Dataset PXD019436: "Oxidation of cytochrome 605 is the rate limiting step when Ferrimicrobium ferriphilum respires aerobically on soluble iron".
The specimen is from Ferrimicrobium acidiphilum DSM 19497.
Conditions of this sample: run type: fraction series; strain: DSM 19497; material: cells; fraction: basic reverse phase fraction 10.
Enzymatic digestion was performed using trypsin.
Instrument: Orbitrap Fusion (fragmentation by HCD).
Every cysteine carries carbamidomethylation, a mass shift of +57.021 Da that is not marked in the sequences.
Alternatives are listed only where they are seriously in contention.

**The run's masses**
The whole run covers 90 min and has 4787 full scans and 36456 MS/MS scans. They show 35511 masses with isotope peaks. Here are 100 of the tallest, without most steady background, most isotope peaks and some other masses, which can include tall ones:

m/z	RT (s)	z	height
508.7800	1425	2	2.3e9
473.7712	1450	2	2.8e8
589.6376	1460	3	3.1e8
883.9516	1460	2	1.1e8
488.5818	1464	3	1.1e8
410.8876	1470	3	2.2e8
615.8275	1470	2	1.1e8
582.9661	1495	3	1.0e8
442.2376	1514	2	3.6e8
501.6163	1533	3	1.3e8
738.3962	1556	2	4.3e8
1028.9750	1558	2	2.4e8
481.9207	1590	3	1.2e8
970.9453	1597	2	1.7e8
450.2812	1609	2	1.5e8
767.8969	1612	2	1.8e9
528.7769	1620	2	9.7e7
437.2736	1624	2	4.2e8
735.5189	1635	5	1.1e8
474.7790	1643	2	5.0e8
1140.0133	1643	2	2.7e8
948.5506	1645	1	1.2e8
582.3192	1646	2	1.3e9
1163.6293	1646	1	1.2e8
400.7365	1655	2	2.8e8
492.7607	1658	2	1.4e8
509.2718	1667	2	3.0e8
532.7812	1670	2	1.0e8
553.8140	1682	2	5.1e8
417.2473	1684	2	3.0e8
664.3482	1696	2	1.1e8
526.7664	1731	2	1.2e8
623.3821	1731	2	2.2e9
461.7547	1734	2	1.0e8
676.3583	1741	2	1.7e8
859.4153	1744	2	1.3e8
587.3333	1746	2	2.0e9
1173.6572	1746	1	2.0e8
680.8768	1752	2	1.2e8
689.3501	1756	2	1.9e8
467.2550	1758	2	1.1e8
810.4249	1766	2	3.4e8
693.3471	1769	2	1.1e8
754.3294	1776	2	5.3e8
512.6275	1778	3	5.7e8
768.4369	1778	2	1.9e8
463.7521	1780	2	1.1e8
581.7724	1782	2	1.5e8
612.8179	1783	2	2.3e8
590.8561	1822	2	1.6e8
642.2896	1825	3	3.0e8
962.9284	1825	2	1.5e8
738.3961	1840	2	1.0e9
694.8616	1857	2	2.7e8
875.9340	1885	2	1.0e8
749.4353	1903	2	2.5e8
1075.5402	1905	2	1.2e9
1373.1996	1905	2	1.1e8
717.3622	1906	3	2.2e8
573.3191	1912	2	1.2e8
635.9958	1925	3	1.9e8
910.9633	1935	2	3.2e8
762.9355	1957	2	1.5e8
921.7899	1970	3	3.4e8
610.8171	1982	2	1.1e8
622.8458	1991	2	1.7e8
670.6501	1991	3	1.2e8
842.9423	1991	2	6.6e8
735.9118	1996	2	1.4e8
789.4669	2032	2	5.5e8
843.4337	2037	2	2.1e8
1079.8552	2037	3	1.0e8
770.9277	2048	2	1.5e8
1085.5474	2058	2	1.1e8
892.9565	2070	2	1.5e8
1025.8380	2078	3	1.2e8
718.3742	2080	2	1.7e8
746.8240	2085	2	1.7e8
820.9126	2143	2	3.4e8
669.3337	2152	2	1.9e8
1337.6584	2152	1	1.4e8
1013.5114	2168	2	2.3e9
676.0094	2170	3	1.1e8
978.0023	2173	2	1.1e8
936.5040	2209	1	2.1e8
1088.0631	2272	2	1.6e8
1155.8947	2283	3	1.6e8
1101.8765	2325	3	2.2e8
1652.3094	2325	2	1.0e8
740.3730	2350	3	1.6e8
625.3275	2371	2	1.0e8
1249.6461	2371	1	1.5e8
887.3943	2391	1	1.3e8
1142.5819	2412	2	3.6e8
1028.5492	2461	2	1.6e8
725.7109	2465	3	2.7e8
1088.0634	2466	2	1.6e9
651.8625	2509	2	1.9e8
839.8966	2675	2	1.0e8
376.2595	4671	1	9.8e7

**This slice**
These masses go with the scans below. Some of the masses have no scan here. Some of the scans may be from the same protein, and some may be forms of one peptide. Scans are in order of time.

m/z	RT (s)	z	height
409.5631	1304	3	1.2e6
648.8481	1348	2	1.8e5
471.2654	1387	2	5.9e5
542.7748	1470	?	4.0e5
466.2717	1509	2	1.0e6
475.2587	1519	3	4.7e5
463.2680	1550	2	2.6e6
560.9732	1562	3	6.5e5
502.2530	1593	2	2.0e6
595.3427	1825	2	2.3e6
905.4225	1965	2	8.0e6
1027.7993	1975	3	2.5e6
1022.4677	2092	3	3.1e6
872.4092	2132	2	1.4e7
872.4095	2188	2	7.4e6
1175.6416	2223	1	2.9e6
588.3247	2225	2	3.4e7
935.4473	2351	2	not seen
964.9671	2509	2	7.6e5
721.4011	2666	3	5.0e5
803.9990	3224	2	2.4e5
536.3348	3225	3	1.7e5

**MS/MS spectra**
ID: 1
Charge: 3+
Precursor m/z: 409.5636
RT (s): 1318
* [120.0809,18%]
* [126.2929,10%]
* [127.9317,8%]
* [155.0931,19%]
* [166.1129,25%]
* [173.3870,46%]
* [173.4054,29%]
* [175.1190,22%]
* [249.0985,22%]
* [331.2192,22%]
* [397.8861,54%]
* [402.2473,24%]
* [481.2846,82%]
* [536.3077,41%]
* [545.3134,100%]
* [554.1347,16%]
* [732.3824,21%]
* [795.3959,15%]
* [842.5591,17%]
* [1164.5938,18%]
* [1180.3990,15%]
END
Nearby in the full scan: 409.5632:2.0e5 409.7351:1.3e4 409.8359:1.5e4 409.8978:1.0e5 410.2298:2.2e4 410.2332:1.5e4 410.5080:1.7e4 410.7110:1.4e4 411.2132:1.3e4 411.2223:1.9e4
Best candidate: HQLVGVFDRR [high, 90%]
From: Anthranilate phosphoribosyltransferase (trpD, A0A0D8FU01)
Assigned peaks: 120.08 [imm(F)] | 166.11 [y2++] | 175.12 [y1] | 249.10 [b2-NH3] | 331.22 [y2] | 481.28 [y8++] | 536.31 [y9-H2O++] | 545.31 [y9++] | 732.38 [y6-NH3]

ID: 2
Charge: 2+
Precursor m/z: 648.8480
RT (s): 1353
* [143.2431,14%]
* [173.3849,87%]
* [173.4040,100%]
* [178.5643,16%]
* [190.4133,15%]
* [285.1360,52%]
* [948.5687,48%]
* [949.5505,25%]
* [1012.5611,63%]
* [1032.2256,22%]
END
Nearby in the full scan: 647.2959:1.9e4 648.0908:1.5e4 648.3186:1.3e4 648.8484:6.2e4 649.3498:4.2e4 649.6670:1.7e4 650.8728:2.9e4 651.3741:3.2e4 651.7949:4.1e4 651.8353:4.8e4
Best candidate: FHPAM[Oxidation]AAVAPIR [low, 60%]; none of these [low, 40%]
From: Anthranilate phosphoribosyltransferase (trpD, A0A0D8FU01), if the peptide is right
Assigned peaks: 285.14 [b2] | 948.57 [y10-CH4SO] | 1012.56 [y10]

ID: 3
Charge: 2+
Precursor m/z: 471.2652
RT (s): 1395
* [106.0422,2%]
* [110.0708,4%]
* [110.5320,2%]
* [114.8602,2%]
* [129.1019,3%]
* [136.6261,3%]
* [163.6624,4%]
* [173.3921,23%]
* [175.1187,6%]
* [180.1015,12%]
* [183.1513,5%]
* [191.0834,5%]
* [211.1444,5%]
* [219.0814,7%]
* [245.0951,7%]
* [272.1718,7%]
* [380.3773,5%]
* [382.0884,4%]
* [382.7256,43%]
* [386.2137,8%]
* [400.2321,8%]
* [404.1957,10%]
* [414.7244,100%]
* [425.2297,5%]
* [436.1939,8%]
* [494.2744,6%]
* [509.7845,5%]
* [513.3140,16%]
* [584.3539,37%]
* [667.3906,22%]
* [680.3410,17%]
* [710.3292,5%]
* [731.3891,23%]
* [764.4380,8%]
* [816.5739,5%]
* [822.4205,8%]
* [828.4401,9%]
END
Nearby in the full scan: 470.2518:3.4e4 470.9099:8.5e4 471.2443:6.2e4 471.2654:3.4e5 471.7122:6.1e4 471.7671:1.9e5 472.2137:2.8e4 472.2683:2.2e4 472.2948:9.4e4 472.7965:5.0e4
Best candidate: LPM[Oxidation]AIQPR [very high, 99%]
From: Uncharacterized protein (FEAC_14270, A0A0D8FU33)
Assigned peaks: 175.12 [y1] | 183.15 [a2] | 191.08 [M[Oxidation]A-CO internal] | 211.14 [b2] | 219.08 [M[Oxidation]A internal] | 245.10 [PM[Oxidation] internal] | 272.17 [y2] | 382.73 [y7-CH4SO++] | 400.23 [y3] | 414.72 [y7++] | 513.31 [y4] | 584.35 [y5] | 667.39 [y6-CH4SO] | 731.39 [y6] | 764.44 [y7-CH4SO] | 828.44 [y7]

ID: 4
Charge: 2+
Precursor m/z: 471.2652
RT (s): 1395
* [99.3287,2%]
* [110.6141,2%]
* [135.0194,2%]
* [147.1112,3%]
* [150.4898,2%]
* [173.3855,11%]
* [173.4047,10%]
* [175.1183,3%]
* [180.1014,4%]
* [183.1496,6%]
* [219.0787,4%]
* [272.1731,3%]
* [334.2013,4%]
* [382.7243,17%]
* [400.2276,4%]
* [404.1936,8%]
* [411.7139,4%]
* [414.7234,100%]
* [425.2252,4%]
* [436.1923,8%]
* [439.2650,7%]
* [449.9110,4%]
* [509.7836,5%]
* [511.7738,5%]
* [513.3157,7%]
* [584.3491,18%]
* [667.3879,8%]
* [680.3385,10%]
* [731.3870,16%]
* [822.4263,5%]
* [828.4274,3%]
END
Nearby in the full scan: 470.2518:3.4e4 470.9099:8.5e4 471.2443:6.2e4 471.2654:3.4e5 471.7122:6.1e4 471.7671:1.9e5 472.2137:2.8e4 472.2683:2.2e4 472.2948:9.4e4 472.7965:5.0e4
Same precursor as scan 3 and at about the same time. Recurring here: scan 3's y1, y2, y3, y4, y5, y6, y7 and y7++.
Best candidate: LPM[Oxidation]AIQPR [very high, 99%]
From: Uncharacterized protein (FEAC_14270, A0A0D8FU33)
Assigned peaks: 175.12 [y1] | 183.15 [a2] | 219.08 [M[Oxidation]A internal] | 272.17 [y2] | 382.72 [y7-CH4SO++] | 400.23 [y3] | 414.72 [y7++] | 439.27 [prec-CH4SO++] | 513.32 [y4] | 584.35 [y5] | 667.39 [y6-CH4SO] | 731.39 [y6] | 828.43 [y7]

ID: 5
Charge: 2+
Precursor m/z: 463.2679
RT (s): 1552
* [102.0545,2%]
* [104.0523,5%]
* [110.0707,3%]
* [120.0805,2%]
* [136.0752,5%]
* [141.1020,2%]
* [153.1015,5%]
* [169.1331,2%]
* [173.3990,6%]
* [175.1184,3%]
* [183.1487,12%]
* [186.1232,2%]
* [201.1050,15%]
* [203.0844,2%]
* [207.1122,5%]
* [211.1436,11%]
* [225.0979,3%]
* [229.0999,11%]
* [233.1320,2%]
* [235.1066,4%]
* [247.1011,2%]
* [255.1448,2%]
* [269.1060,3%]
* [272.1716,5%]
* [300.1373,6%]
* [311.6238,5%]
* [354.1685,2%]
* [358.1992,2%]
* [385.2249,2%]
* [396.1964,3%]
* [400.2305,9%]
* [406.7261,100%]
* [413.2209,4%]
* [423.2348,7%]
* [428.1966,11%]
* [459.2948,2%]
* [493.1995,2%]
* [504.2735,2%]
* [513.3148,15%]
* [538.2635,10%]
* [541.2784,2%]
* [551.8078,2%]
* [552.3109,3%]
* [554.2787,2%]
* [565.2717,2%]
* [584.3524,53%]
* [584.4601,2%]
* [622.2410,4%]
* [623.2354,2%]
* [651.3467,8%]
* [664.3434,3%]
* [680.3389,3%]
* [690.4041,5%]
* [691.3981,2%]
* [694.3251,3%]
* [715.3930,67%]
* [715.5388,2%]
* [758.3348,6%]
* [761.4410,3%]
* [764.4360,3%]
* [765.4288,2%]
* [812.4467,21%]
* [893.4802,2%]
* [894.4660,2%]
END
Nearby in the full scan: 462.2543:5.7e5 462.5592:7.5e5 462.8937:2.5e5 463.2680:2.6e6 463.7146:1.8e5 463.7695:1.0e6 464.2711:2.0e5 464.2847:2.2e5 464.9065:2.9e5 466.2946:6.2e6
Against scan 3, the neutral mass is about 15.99 Da lighter. The peaks in common include scan 3's b2, y1, y2, y3, y4 and y5. Shifted by that mass, divided by the ion's charge: scan 3's y6 to 715.39, y7 to 812.45, y7++ to 406.73.
Best candidate: LPMAIQPR [very high, 99%]
From: Uncharacterized protein (FEAC_14270, A0A0D8FU33)
Assigned peaks: 104.05 [imm(M)] | 175.12 [y1] | 183.15 [a2] | 201.11 [PM-CO internal] | 203.08 [MA internal] | 211.14 [b2] | 229.10 [PM internal] | 255.14 [y2-NH3] | 272.17 [y2] | 300.14 [PMA internal] | 358.20 [y6++] | 385.22 [a4] | 400.23 [y3] | 406.73 [y7++] | 413.22 [b4] | 513.31 [y4] | 541.28 [PMAIQ internal] | 584.35 [y5] | 715.39 [y6] | 812.45 [y7]
Likely also present: MHSHELLDFTR, 3+, precursor 462.56. Ions: 269.11 [b2] | 423.23 [y3] | 493.20 [b4] | 538.26 [y4] | 622.24 [b5] | 651.35 [y5]

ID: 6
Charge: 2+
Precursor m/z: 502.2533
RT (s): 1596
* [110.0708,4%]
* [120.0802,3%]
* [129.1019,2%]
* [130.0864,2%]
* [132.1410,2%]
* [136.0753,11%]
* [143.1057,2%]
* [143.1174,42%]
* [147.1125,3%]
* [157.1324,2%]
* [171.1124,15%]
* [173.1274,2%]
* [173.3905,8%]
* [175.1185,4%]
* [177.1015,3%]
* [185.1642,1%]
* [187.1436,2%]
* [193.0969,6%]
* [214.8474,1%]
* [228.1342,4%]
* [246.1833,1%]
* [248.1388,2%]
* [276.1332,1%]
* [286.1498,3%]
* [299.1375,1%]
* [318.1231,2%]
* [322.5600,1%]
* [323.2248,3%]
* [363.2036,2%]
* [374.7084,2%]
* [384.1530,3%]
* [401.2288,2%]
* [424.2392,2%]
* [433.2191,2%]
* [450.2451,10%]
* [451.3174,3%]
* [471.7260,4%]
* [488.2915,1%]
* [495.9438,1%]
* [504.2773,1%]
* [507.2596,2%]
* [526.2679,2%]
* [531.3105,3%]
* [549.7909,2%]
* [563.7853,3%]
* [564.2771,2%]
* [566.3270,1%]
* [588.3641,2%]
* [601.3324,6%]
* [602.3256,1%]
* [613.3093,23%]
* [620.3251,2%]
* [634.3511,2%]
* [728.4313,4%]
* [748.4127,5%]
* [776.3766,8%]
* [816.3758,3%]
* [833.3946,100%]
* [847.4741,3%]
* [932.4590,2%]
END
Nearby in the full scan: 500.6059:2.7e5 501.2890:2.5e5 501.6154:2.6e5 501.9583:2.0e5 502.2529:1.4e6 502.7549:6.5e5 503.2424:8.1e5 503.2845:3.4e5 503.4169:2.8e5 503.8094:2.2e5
Best candidate: AVGYYFQR [very high, 99%]
From: Uncharacterized protein (FEAC_18960, A0A0D8FVY4)
Assigned peaks: 120.08 [imm(F)] | 136.08 [imm(Y)] | 143.12 [a2] | 171.11 [b2] | 175.12 [y1] | 228.13 [b3] | 248.14 [FQ-CO internal] | 276.13 [FQ internal] | 286.15 [y2-NH3] | 384.15 [GYY internal] | 433.22 [y3-NH3] | 450.25 [y3] | 613.31 [y4] | 776.38 [y5] | 816.38 [y6-NH3] | 833.39 [y6] | 932.46 [y7]

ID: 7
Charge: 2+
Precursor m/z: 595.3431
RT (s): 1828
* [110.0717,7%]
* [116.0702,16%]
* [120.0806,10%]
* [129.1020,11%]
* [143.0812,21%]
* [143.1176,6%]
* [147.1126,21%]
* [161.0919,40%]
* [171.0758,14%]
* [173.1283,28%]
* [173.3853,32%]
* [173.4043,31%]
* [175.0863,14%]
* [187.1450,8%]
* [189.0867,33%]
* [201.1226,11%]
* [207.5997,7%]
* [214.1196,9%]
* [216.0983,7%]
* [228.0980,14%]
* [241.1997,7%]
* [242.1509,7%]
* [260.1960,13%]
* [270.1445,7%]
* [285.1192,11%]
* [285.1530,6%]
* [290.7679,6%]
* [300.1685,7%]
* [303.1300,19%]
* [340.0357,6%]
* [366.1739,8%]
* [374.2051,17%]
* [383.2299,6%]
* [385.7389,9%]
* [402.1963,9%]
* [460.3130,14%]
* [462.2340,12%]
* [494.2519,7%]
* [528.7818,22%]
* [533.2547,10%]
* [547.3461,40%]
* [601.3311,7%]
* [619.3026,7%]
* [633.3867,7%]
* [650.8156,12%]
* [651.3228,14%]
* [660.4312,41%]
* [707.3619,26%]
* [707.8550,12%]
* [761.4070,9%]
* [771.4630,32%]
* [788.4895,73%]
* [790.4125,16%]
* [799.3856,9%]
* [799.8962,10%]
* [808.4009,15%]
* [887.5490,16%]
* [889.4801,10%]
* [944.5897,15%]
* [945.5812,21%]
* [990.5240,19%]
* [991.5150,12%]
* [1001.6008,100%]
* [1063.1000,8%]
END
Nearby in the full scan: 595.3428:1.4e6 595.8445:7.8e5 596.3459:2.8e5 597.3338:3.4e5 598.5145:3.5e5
Best candidate: STGGVQLSSIIK [very high, 99%]
From: Uncharacterized protein (FEAC_18960, A0A0D8FVY4)
Assigned peaks: 129.10 [y1-H2O] | 147.11 [y1] | 161.09 [a2] | 171.08 [b2-H2O] | 173.13 [LS-CO internal] | 189.09 [b2] | 201.12 [LS internal] | 214.12 [GGV internal] | 216.10 [TGG internal] | 228.10 [b3-H2O] | 242.15 [QL internal] | 260.20 [y2] | 285.12 [b4-H2O] | 303.13 [b4] | 374.21 [a5] | 385.74 [y7-H2O++] | 402.20 [b5] | 460.31 [y4] | 547.35 [y5] | 660.43 [y6] | 771.46 [y7-NH3] | 788.49 [y7] | 799.39 [b9-H2O] | 887.55 [y8] | 944.59 [y9] | 1001.60 [y10]

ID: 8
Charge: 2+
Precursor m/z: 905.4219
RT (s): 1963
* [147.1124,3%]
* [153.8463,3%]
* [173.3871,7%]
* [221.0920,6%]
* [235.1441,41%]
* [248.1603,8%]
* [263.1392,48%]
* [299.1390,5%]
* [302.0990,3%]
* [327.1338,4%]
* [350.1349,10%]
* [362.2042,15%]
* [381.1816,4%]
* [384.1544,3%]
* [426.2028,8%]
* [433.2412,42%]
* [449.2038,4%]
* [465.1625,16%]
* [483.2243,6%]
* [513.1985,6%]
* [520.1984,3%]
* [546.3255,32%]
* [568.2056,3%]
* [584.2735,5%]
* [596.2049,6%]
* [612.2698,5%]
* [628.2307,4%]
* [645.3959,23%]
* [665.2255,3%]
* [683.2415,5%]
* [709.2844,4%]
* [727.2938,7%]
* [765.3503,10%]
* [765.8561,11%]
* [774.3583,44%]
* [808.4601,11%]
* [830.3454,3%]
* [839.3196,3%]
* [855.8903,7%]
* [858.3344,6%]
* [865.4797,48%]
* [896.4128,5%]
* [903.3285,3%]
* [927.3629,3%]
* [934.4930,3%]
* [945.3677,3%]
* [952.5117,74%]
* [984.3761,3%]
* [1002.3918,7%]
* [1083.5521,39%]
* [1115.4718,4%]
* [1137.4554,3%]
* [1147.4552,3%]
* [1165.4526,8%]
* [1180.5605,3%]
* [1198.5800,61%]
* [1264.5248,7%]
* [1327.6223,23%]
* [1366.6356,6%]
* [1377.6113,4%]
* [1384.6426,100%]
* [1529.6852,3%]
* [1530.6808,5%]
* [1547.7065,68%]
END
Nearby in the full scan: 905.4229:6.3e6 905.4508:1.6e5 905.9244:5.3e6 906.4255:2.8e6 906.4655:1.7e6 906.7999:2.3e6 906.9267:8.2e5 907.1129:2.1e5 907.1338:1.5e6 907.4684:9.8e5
Best candidate: VYYGEDMSGYVIANTK [very high, 99%]
From: Uncharacterized protein (FEAC_18960, A0A0D8FVY4)
Assigned peaks: 147.11 [y1] | 221.09 [YG internal] | 235.14 [a2] | 248.16 [y2] | 263.14 [b2] | 299.14 [YY-CO internal] | 302.10 [GED internal] | 327.13 [YY internal] | 350.13 [YGE internal] | 362.20 [y3] | 384.15 [YYG internal] | 426.20 [b3] | 433.24 [y4] | 465.16 [YGED internal] | 483.22 [b4] | 513.20 [YYGE internal] | 546.33 [y5] | 584.27 [a5] | 612.27 [b5] | 645.40 [y6] | 709.28 [b6-H2O] | 727.29 [b6] | 765.35 [y14-H2O++] | 765.86 [y14-H2O++ isotope] | 774.36 [y14++] | 808.46 [y7] | 830.35 [a7] | 855.89 [y15++] | 858.33 [b7] | 865.48 [y8] | 896.41 [prec-H2O++] | 927.36 [b8-H2O] | 934.49 [y9-H2O] | 945.37 [b8] | 952.51 [y9] | 984.38 [b9-H2O] | 1002.39 [b9] | 1083.55 [y10] | 1137.46 [a10] | 1165.45 [b10] | 1180.56 [y11-H2O] | 1198.58 [y11] | 1264.52 [b11] | 1327.62 [y12] | 1366.64 [y13-H2O] | 1377.61 [b12] | 1384.64 [y13] | 1529.69 [y14-H2O] | 1530.68 [y14-NH3] | 1547.71 [y14]

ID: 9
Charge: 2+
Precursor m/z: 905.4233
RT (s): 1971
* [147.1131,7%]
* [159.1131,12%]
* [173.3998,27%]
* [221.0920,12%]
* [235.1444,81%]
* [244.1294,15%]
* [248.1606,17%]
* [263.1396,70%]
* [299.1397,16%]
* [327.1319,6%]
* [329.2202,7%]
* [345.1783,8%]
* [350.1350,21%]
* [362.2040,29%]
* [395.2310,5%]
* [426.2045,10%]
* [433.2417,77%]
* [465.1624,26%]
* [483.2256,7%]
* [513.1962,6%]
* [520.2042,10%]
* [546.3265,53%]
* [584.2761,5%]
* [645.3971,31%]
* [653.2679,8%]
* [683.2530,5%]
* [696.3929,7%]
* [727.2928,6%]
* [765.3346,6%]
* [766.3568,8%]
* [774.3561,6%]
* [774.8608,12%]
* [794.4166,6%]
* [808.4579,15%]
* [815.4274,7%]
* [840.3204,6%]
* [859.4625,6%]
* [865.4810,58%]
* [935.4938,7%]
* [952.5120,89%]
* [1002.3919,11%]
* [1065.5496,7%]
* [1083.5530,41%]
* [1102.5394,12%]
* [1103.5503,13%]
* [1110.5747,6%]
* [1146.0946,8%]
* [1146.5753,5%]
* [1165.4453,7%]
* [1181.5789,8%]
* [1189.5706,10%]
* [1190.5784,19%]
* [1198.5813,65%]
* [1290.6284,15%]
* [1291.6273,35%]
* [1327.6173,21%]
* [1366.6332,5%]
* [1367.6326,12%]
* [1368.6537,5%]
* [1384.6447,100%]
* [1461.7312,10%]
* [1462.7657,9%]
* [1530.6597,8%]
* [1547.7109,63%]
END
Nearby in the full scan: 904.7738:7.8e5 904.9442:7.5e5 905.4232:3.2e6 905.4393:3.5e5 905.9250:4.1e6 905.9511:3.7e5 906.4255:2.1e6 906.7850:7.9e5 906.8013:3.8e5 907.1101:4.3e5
The same precursor as scan 8 and at about the same time. The peaks in common include that scan's y8, y9, y10, y11, y12, y13, y14 and y14++.
Best candidate: VYYGEDMSGYVIANTK [very high, 99%]
From: Uncharacterized protein (FEAC_18960, A0A0D8FVY4)
Assigned peaks: 147.11 [y1] | 221.09 [YG internal] | 235.14 [a2] | 248.16 [y2] | 263.14 [b2] | 299.14 [YY-CO internal] | 327.13 [YY internal] | 345.18 [y3-NH3] | 350.14 [YGE internal] | 362.20 [y3] | 426.20 [b3] | 433.24 [y4] | 465.16 [YGED internal] | 483.23 [b4] | 513.20 [YYGE internal] | 546.33 [y5] | 645.40 [y6] | 727.29 [b6] | 774.36 [y14++] | 808.46 [y7] | 840.32 [b7-H2O] | 865.48 [y8] | 935.49 [y9-NH3] | 952.51 [y9] | 1002.39 [b9] | 1065.55 [y10-H2O] | 1083.55 [y10] | 1165.45 [b10] | 1198.58 [y11] | 1327.62 [y12] | 1366.63 [y13-H2O] | 1384.64 [y13] | 1547.71 [y14]

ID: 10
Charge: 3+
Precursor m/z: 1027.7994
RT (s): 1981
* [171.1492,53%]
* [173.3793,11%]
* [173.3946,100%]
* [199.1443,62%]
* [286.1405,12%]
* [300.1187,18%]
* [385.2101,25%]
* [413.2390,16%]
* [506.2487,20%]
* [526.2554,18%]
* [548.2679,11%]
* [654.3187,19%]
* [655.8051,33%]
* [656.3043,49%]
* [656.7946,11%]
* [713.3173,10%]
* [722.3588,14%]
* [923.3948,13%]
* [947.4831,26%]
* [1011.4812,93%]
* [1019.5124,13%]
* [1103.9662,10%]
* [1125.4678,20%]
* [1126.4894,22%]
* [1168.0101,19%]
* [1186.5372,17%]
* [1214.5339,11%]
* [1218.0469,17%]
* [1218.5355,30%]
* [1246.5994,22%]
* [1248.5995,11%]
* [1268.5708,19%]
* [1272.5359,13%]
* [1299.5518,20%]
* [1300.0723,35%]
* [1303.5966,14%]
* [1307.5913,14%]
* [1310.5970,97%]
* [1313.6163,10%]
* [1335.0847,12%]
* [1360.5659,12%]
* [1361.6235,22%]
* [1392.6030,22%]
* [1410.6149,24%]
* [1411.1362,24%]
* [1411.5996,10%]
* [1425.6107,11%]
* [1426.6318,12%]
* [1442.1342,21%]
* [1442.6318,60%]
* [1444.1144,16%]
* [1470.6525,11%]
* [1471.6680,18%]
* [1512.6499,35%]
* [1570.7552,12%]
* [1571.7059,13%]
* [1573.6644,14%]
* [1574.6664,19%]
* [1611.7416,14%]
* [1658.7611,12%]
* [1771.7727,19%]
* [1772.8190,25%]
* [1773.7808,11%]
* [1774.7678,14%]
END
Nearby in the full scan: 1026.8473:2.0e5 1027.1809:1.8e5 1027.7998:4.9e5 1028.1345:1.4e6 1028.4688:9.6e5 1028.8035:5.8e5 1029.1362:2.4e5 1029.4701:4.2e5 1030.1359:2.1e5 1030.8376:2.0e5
Best candidate: VVVDAYTGAM[Oxidation]HFYVSDPSDPM[Oxidation]IQSYEK [very high, 99%]
From: Uncharacterized protein (FEAC_18960, A0A0D8FVY4)
Assigned peaks: 171.15 [a2] | 199.14 [b2] | 286.14 [VDA internal] | 300.12 [SDP internal] | 385.21 [VVDA internal] | 413.24 [b4] | 506.25 [y8++] | 526.26 [y4] | 654.32 [y5] | 655.81 [y11++] | 656.30 [y11++ isotope] | 713.32 [y12++] | 947.48 [y8-CH4SO] | 1011.48 [y8] | 1126.49 [y9] | 1214.53 [b22++] | 1218.05 [y21++] | 1246.60 [y11-CH4SO] | 1299.55 [y22++] | 1307.59 [b12] | 1310.60 [y11] | 1335.08 [y23++] | 1361.62 [y12-CH4SO] | 1392.60 [y24++] | 1425.61 [y12] | 1442.13 [y25++] | 1442.63 [y25++ isotope] | 1470.65 [b13] | 1471.67 [b13 isotope] | 1512.65 [y13] | 1611.74 [y14] | 1771.77 [b16] | 1774.77 [y15]

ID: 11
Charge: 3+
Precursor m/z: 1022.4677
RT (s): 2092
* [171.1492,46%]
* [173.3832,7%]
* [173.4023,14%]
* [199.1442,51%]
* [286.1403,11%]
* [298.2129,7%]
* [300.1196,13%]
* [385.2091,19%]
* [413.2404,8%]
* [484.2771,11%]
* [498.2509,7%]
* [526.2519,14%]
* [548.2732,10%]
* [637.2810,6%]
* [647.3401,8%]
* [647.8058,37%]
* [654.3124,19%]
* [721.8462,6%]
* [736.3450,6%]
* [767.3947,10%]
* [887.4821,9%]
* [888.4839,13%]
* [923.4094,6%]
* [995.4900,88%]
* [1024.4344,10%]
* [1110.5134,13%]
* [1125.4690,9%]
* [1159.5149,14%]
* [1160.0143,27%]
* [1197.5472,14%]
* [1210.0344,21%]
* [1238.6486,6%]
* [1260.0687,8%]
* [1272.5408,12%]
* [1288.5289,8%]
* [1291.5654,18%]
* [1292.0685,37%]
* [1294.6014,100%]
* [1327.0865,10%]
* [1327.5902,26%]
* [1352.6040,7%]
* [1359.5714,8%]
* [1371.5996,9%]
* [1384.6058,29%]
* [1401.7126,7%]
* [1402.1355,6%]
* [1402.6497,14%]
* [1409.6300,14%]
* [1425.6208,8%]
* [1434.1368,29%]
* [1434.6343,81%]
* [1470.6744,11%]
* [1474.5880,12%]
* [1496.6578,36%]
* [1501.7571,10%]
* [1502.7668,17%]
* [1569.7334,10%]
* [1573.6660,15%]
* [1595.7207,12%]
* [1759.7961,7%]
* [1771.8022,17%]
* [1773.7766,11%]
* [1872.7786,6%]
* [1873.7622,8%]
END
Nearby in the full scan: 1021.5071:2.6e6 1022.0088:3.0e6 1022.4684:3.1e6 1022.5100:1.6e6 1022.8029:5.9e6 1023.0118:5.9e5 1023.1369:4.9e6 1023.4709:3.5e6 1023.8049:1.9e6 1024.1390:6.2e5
Against scan 10, this peptide measures about 16.00 Da lighter. Shared peaks include scan 10's b2, b4, b13, b16, y4 and y5. Moved by the same mass, divided by the ion's charge: that scan's y8 to 995.49, y8++ to 498.25, y9 to 1110.51, y11 to 1294.60, y11++ to 647.81.
Best candidate: VVVDAYTGAM[Oxidation]HFYVSDPSDPMIQSYEK [very high, 99%]
From: Uncharacterized protein (FEAC_18960, A0A0D8FVY4)
Assigned peaks: 171.15 [a2] | 199.14 [b2] | 286.14 [VDA internal] | 298.21 [b3] | 300.12 [SDP internal] | 385.21 [VVDA internal] | 413.24 [b4] | 484.28 [b5] | 498.25 [y8++] | 526.25 [y4] | 637.28 [y5-NH3] | 647.34 [b6] | 647.81 [y11++] | 654.31 [y5] | 767.39 [y6] | 995.49 [y8] | 1110.51 [y9] | 1159.51 [y20++] | 1160.01 [y20++ isotope] | 1197.55 [y10] | 1210.03 [y21++] | 1291.57 [y22++] | 1292.07 [y22++ isotope] | 1294.60 [y11] | 1327.09 [y23++] | 1327.59 [y23++ isotope] | 1352.60 [y24-CH4SO++] | 1384.61 [y24++] | 1402.14 [y25-CH4SO++] | 1409.63 [y12] | 1425.62 [y25-NH3++] | 1434.14 [y25++] | 1434.63 [y25++ isotope] | 1470.67 [b13] | 1496.66 [y13] | 1569.73 [b14] | 1595.72 [y14] | 1771.80 [b16]

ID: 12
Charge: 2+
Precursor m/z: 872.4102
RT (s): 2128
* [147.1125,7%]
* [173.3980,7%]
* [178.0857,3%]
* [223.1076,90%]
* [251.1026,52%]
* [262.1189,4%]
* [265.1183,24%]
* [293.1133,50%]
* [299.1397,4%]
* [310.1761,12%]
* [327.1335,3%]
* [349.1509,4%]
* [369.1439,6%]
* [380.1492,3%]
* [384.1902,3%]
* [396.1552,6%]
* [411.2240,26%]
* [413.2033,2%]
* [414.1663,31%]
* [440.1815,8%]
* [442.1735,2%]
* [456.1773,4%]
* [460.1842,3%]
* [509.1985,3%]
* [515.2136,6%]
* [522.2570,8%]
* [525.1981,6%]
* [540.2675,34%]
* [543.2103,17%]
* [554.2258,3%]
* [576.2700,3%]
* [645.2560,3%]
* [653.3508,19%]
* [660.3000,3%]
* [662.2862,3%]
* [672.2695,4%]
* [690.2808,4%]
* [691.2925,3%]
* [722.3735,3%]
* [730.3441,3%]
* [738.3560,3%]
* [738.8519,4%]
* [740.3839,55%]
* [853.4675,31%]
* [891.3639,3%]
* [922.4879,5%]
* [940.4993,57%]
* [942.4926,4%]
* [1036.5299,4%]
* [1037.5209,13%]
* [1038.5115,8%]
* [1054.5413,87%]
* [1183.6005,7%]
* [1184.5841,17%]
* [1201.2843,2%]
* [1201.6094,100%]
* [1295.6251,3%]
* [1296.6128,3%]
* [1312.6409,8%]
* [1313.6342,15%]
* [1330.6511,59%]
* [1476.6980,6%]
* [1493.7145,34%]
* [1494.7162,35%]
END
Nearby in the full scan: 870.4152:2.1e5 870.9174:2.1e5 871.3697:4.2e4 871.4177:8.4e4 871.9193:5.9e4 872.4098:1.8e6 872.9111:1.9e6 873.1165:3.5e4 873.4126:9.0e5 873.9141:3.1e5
Best candidate: SYYQ[Deamidated]FNSLSIETYK [very high, 99%]
From: Uncharacterized protein (FEAC_18960, A0A0D8FVY4)
Assigned peaks: 147.11 [y1] | 223.11 [a2] | 251.10 [b2] | 262.12 [FN internal] | 265.12 [TY internal] | 293.11 [YQ[Deamidated] internal] | 299.14 [YY-CO internal] | 310.18 [y2] | 327.13 [YY internal] | 349.15 [FNS internal] | 396.16 [b3-H2O] | 411.22 [y3] | 414.17 [b3] | 440.18 [YQ[Deamidated]F internal] | 456.18 [YYQ[Deamidated] internal] | 515.21 [a4] | 522.26 [y4-H2O] | 525.20 [b4-H2O] | 540.27 [y4] | 543.21 [b4] | 554.23 [YQ[Deamidated]FN internal] | 653.35 [y5] | 662.29 [a5] | 672.27 [b5-H2O] | 690.28 [b5] | 722.37 [y6-H2O] | 738.36 [y12-H2O++] | 738.85 [y12-NH3++] | 740.38 [y6] | 853.47 [y7] | 922.49 [y8-H2O] | 940.50 [y8] | 1036.53 [y9-H2O] | 1037.52 [y9-NH3] | 1054.54 [y9] | 1183.60 [y10-H2O] | 1184.58 [y10-NH3] | 1201.61 [y10] | 1312.64 [y11-H2O] | 1313.63 [y11-NH3] | 1330.65 [y11] | 1476.70 [y12-NH3] | 1493.71 [y12] | 1494.72 [y12 isotope]

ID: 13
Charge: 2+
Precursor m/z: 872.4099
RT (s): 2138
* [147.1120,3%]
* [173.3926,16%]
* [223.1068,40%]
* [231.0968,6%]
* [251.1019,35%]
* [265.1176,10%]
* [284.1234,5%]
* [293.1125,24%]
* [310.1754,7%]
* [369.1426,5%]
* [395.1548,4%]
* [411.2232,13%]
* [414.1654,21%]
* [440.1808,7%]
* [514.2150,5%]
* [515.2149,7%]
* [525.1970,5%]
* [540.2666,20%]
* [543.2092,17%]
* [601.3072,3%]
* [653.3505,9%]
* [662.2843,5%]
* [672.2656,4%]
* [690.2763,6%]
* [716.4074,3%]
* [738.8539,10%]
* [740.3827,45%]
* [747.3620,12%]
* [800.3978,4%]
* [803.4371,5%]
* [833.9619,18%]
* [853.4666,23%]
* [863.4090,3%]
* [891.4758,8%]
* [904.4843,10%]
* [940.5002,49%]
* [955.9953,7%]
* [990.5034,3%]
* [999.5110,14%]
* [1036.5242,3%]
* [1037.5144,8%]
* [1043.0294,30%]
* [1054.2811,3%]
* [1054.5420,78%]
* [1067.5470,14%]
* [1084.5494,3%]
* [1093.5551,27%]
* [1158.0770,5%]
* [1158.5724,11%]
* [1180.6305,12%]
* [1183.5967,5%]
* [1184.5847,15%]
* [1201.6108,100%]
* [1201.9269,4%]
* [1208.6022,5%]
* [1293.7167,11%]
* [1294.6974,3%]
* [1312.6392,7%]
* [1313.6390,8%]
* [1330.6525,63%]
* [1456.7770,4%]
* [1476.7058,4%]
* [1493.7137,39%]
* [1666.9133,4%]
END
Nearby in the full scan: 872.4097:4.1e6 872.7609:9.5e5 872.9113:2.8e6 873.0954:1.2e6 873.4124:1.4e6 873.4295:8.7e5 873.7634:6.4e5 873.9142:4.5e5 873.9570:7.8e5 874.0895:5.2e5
Same precursor as scan 12 and at about the same time. Recurring here: that scan's y5, y6, y7, y8, y9, y10, y11 and y12.
Best candidate: SYYQ[Deamidated]FNSLSIETYK [very high, 99%]
From: Uncharacterized protein (FEAC_18960, A0A0D8FVY4)
Assigned peaks: 147.11 [y1] | 223.11 [a2] | 231.10 [ET internal] | 251.10 [b2] | 265.12 [TY internal] | 293.11 [YQ[Deamidated] internal] | 310.18 [y2] | 411.22 [y3] | 414.17 [b3] | 440.18 [YQ[Deamidated]F internal] | 515.21 [a4] | 525.20 [b4-H2O] | 540.27 [y4] | 543.21 [b4] | 601.31 [y10++] | 653.35 [y5] | 662.28 [a5] | 672.27 [b5-H2O] | 690.28 [b5] | 738.85 [y12-NH3++] | 740.38 [y6] | 747.36 [y12++] | 853.47 [y7] | 863.41 [prec-H2O++] | 940.50 [y8] | 1036.52 [y9-H2O] | 1037.51 [y9-NH3] | 1054.54 [y9] | 1183.60 [y10-H2O] | 1184.58 [y10-NH3] | 1201.61 [y10] | 1312.64 [y11-H2O] | 1313.64 [y11-H2O isotope] | 1330.65 [y11] | 1493.71 [y12]

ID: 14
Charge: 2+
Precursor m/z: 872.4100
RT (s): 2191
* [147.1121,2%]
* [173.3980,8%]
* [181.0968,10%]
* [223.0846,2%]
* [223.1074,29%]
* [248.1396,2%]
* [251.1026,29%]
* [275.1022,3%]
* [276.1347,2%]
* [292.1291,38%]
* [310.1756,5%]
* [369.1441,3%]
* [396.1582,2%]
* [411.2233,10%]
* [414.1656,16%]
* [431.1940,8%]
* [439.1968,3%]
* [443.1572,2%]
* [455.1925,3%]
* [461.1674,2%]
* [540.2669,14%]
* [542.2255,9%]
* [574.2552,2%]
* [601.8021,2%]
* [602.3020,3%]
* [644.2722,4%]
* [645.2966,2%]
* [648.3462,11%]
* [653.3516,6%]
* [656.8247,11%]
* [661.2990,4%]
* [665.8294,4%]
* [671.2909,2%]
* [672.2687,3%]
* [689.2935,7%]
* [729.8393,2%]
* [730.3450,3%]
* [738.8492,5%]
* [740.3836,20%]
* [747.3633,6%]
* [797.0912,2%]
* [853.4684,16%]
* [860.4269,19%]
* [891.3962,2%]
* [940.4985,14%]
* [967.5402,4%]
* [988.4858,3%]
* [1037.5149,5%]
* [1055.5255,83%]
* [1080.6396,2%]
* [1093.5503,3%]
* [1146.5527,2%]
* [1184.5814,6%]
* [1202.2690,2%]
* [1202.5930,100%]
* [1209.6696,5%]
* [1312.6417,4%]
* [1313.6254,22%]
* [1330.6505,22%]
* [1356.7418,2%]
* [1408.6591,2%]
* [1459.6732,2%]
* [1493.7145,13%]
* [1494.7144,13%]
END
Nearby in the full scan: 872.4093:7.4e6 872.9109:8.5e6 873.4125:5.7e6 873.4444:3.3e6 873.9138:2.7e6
The same precursor as scan 13. A modification may sit on another residue here, which would move the fragments between the two sites. Recurring here: scan 13's y4, y5, y6, y7, y8, y11, y12 and y12++.
Best candidate: SYYQFN[Deamidated]SLSIETYK [very high, 99%]
From: Uncharacterized protein (FEAC_18960, A0A0D8FVY4)
Assigned peaks: 147.11 [y1] | 223.11 [a2] | 248.14 [QF-CO internal] | 251.10 [b2] | 276.13 [QF internal] | 292.13 [YQ internal] | 310.18 [y2] | 396.16 [b3-H2O] | 411.22 [y3] | 414.17 [b3] | 439.20 [YQF internal] | 455.19 [YYQ internal] | 540.27 [y4] | 542.23 [b4] | 601.80 [y10++] | 602.30 [y10++ isotope] | 653.35 [y5] | 656.82 [y11-H2O++] | 661.30 [a5] | 665.83 [y11++] | 672.27 [b5-NH3] | 689.29 [b5] | 738.85 [y12-NH3++] | 740.38 [y6] | 747.36 [y12++] | 853.47 [y7] | 940.50 [y8] | 1037.51 [y9-H2O] | 1055.53 [y9] | 1184.58 [y10-H2O] | 1202.59 [y10] | 1312.64 [y11-H2O] | 1313.63 [y11-NH3] | 1330.65 [y11] | 1493.71 [y12] | 1494.71 [y12 isotope]

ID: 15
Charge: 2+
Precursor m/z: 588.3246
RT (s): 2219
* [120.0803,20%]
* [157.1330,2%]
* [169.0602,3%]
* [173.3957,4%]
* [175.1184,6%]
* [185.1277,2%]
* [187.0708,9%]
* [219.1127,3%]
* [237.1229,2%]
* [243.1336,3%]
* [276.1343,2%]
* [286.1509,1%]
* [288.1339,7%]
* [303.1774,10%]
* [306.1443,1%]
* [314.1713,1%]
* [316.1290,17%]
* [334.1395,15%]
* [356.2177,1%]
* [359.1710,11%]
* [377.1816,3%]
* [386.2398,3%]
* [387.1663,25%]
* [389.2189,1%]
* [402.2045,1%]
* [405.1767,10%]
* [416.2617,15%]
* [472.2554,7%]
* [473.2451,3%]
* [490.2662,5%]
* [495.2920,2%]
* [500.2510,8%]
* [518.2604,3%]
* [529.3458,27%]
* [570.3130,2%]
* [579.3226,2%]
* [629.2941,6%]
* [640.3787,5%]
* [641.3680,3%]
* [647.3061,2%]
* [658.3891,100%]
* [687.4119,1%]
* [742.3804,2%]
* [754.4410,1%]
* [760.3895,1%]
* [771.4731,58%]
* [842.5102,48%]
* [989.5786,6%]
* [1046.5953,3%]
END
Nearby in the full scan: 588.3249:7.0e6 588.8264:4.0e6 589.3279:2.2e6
Best candidate: EGFAIELLQR [very high, 99%]
From: Large ribosomal subunit protein uL23 (rplW, A0A0D8FXM9)
Assigned peaks: 120.08 [imm(F)] | 157.13 [AI-CO internal] | 169.06 [b2-H2O] | 175.12 [y1] | 185.13 [AI internal] | 187.07 [b2] | 219.11 [FA internal] | 243.13 [IE internal] | 276.13 [GFA internal] | 286.15 [y2-NH3] | 303.18 [y2] | 306.14 [a3] | 314.17 [AIE internal] | 316.13 [b3-H2O] | 334.14 [b3] | 356.22 [IEL internal] | 377.18 [a4] | 386.24 [y6++] | 387.17 [b4-H2O] | 389.22 [GFAI internal] | 405.18 [b4] | 416.26 [y3] | 490.27 [a5] | 495.29 [y8++] | 500.25 [b5-H2O] | 518.26 [b5] | 529.35 [y4] | 579.32 [prec-H2O++] | 629.29 [b6-H2O] | 640.38 [y5-H2O] | 641.37 [y5-NH3] | 647.31 [b6] | 658.39 [y5] | 742.38 [b7-H2O] | 754.44 [y6-NH3] | 760.39 [b7] | 771.47 [y6] | 842.51 [y7] | 989.58 [y8] | 1046.60 [y9]

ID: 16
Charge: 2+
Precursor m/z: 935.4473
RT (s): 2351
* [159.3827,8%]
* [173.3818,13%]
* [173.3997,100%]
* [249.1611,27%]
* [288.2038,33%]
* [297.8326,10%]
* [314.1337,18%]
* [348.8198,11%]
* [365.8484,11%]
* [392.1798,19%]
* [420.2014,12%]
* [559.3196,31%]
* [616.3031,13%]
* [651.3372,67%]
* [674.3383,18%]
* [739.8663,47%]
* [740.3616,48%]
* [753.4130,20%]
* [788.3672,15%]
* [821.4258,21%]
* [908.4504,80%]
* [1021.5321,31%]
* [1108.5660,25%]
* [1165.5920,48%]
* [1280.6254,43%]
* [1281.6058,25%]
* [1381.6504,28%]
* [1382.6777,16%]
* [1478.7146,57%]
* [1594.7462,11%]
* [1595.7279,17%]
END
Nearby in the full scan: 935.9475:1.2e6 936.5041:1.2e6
Best candidate: LYDPTDGSISFDGVDLR [very high, 99%]
From: Putative multidrug export ATP-binding/permease protein (FEAC_07500, A0A0D8FXD9)
Assigned peaks: 249.16 [a2] | 288.20 [y2] | 314.13 [DPT internal] | 392.18 [b3] | 559.32 [y5] | 674.34 [y6] | 739.87 [y14++] | 740.36 [y14++ isotope] | 788.37 [y15-H2O++] | 821.43 [y7] | 908.45 [y8] | 1021.53 [y9] | 1108.57 [y10] | 1165.59 [y11] | 1280.63 [y12] | 1381.65 [y13] | 1478.71 [y14]

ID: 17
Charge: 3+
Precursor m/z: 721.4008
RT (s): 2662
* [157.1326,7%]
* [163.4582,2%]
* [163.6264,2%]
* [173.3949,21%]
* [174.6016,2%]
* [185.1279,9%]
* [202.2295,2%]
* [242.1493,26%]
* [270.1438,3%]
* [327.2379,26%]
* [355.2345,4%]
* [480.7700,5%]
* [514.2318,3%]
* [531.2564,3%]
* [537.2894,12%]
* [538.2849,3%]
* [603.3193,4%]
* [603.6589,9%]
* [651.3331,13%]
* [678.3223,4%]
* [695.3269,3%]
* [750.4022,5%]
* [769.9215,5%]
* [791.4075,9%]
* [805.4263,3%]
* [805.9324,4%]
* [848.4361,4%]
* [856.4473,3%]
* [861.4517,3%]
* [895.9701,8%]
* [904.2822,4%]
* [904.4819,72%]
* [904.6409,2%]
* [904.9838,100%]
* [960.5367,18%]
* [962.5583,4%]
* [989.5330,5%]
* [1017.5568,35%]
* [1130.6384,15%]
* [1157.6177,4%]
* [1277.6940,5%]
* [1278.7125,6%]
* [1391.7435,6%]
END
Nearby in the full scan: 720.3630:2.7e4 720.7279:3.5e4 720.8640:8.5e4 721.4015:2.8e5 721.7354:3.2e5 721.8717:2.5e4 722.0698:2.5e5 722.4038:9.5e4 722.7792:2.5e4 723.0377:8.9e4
Best candidate: ALGIPTAFNFLGPLVNPGHAR [very high, 99%]
From: Anthranilate phosphoribosyltransferase (trpD, A0A0D8FU01)
Assigned peaks: 157.13 [a2] | 185.13 [b2] | 242.15 [b3] | 270.14 [PTA internal] | 327.24 [a4] | 355.23 [b4] | 480.77 [y9++] | 531.26 [PTAFN internal] | 537.29 [y5] | 651.33 [y6] | 678.32 [PTAFNF internal] | 750.40 [y7] | 769.92 [y14++] | 805.43 [y15++] | 805.93 [y15++ isotope] | 895.97 [y17-NH3++] | 904.48 [y17++] | 904.98 [y17++ isotope] | 960.54 [y9] | 989.53 [y19++] | 1017.56 [y10] | 1130.64 [y11] | 1277.69 [y12] | 1391.74 [y13]

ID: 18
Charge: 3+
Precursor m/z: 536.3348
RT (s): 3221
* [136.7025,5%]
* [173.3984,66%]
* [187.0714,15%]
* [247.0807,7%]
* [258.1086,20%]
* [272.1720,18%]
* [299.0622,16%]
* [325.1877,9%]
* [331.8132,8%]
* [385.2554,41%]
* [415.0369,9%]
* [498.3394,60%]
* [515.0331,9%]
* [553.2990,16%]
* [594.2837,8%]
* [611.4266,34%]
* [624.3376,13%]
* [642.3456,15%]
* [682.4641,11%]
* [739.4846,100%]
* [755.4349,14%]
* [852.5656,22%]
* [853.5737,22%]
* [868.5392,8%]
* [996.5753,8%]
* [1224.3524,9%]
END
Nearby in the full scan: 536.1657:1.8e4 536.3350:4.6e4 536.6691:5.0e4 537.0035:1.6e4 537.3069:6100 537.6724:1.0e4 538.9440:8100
Best candidate: ADALASLLIGALILPR [very high, 99%]
From: Cobalt-zinc-cadmium resistance protein CzcD (czcD, A0A0D8FXK2)
Assigned peaks: 187.07 [b2] | 258.11 [b3] | 272.17 [y2] | 385.26 [y3] | 498.34 [y4] | 611.43 [y5] | 624.34 [b7-H2O] | 642.35 [b7] | 682.46 [y6] | 739.48 [y7] | 755.43 [b8] | 852.57 [y8] | 853.57 [y8 isotope] | 996.58 [b11]

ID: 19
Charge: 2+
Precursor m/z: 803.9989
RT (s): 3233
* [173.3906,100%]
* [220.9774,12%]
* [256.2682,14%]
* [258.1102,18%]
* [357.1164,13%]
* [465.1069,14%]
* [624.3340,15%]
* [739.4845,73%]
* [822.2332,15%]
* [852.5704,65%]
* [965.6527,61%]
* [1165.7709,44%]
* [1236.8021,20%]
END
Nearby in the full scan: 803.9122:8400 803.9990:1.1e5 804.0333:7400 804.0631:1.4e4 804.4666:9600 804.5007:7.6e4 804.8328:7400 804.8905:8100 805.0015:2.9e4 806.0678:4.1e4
Same neutral mass as scan 18, in a different charge state and at about the same time. Recurring here: that scan's b3, y7 and y8.
Best candidate: ADALASLLIGALILPR [high, 90%]
From: Cobalt-zinc-cadmium resistance protein CzcD (czcD, A0A0D8FXK2)
Assigned peaks: 258.11 [b3] | 624.33 [b7-H2O] | 739.48 [y7] | 852.57 [y8] | 965.65 [y9] | 1165.77 [y11] | 1236.80 [y12]

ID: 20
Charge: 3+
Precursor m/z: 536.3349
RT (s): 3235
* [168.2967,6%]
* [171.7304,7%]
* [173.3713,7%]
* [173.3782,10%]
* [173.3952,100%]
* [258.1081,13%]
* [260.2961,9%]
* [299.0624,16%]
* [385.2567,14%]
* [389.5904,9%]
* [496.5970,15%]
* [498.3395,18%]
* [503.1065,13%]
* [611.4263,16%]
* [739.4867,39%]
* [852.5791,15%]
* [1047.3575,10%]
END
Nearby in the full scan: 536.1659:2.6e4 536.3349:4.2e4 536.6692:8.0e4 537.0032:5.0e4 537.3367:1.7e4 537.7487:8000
Same precursor as scan 18 and at about the same time. The peaks in common include that scan's b3, y3, y4, y5, y7 and y8.
Best candidate: ADALASLLIGALILPR [high, 90%]
From: Cobalt-zinc-cadmium resistance protein CzcD (czcD, A0A0D8FXK2)
Assigned peaks: 258.11 [b3] | 385.26 [y3] | 498.34 [y4] | 611.43 [y5] | 739.49 [y7] | 852.58 [y8]

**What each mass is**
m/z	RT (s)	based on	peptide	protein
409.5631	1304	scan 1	HQLVGVFDRR	trpD
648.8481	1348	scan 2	FHPAM[Oxidation]AAVAPIR (uncertain)	trpD, if the peptide is right
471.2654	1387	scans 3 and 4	LPM[Oxidation]AIQPR	Uncharacterized protein (A0A0D8FU33)
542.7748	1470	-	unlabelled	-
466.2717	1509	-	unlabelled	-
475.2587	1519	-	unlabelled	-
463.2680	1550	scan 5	LPMAIQPR	Uncharacterized protein (A0A0D8FU33)
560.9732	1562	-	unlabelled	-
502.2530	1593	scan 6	AVGYYFQR	Uncharacterized protein (A0A0D8FVY4)
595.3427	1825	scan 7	STGGVQLSSIIK	Uncharacterized protein (A0A0D8FVY4)
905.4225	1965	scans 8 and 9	VYYGEDMSGYVIANTK	Uncharacterized protein (A0A0D8FVY4)
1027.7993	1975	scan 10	VVVDAYTGAM[Oxidation]HFYVSDPSDPM[Oxidation]IQSYEK	Uncharacterized protein (A0A0D8FVY4)
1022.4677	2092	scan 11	VVVDAYTGAM[Oxidation]HFYVSDPSDPMIQSYEK	Uncharacterized protein (A0A0D8FVY4)
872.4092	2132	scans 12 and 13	SYYQ[Deamidated]FNSLSIETYK	Uncharacterized protein (A0A0D8FVY4)
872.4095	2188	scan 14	SYYQFN[Deamidated]SLSIETYK	Uncharacterized protein (A0A0D8FVY4)
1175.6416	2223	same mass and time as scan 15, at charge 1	EGFAIELLQR	rplW
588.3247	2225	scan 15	EGFAIELLQR	rplW
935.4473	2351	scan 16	LYDPTDGSISFDGVDLR	Putative multidrug export ATP-binding/permease protein (A0A0D8FXD9)
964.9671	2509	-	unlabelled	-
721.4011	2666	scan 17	ALGIPTAFNFLGPLVNPGHAR	trpD
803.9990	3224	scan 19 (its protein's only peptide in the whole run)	ADALASLLIGALILPR	czcD (rests on one peptide)
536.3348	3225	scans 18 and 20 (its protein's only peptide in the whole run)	ADALASLLIGALILPR	czcD (rests on one peptide)

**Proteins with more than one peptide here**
- Scans 1 and 17: 2 peptides of Anthranilate phosphoribosyltransferase (trpD, A0A0D8FU01). These scans cover residues 206-236 of its 375 residues. Scan 2 may belong here too.
- Scans 6, 7, 8, 9, 10, 11, 12, 13 and 14: 5 peptides of Uncharacterized protein (FEAC_18960, A0A0D8FVY4). These scans cover residues 225-232, 385-398, 473-488, 508-519 and 620-646 of its 954 residues.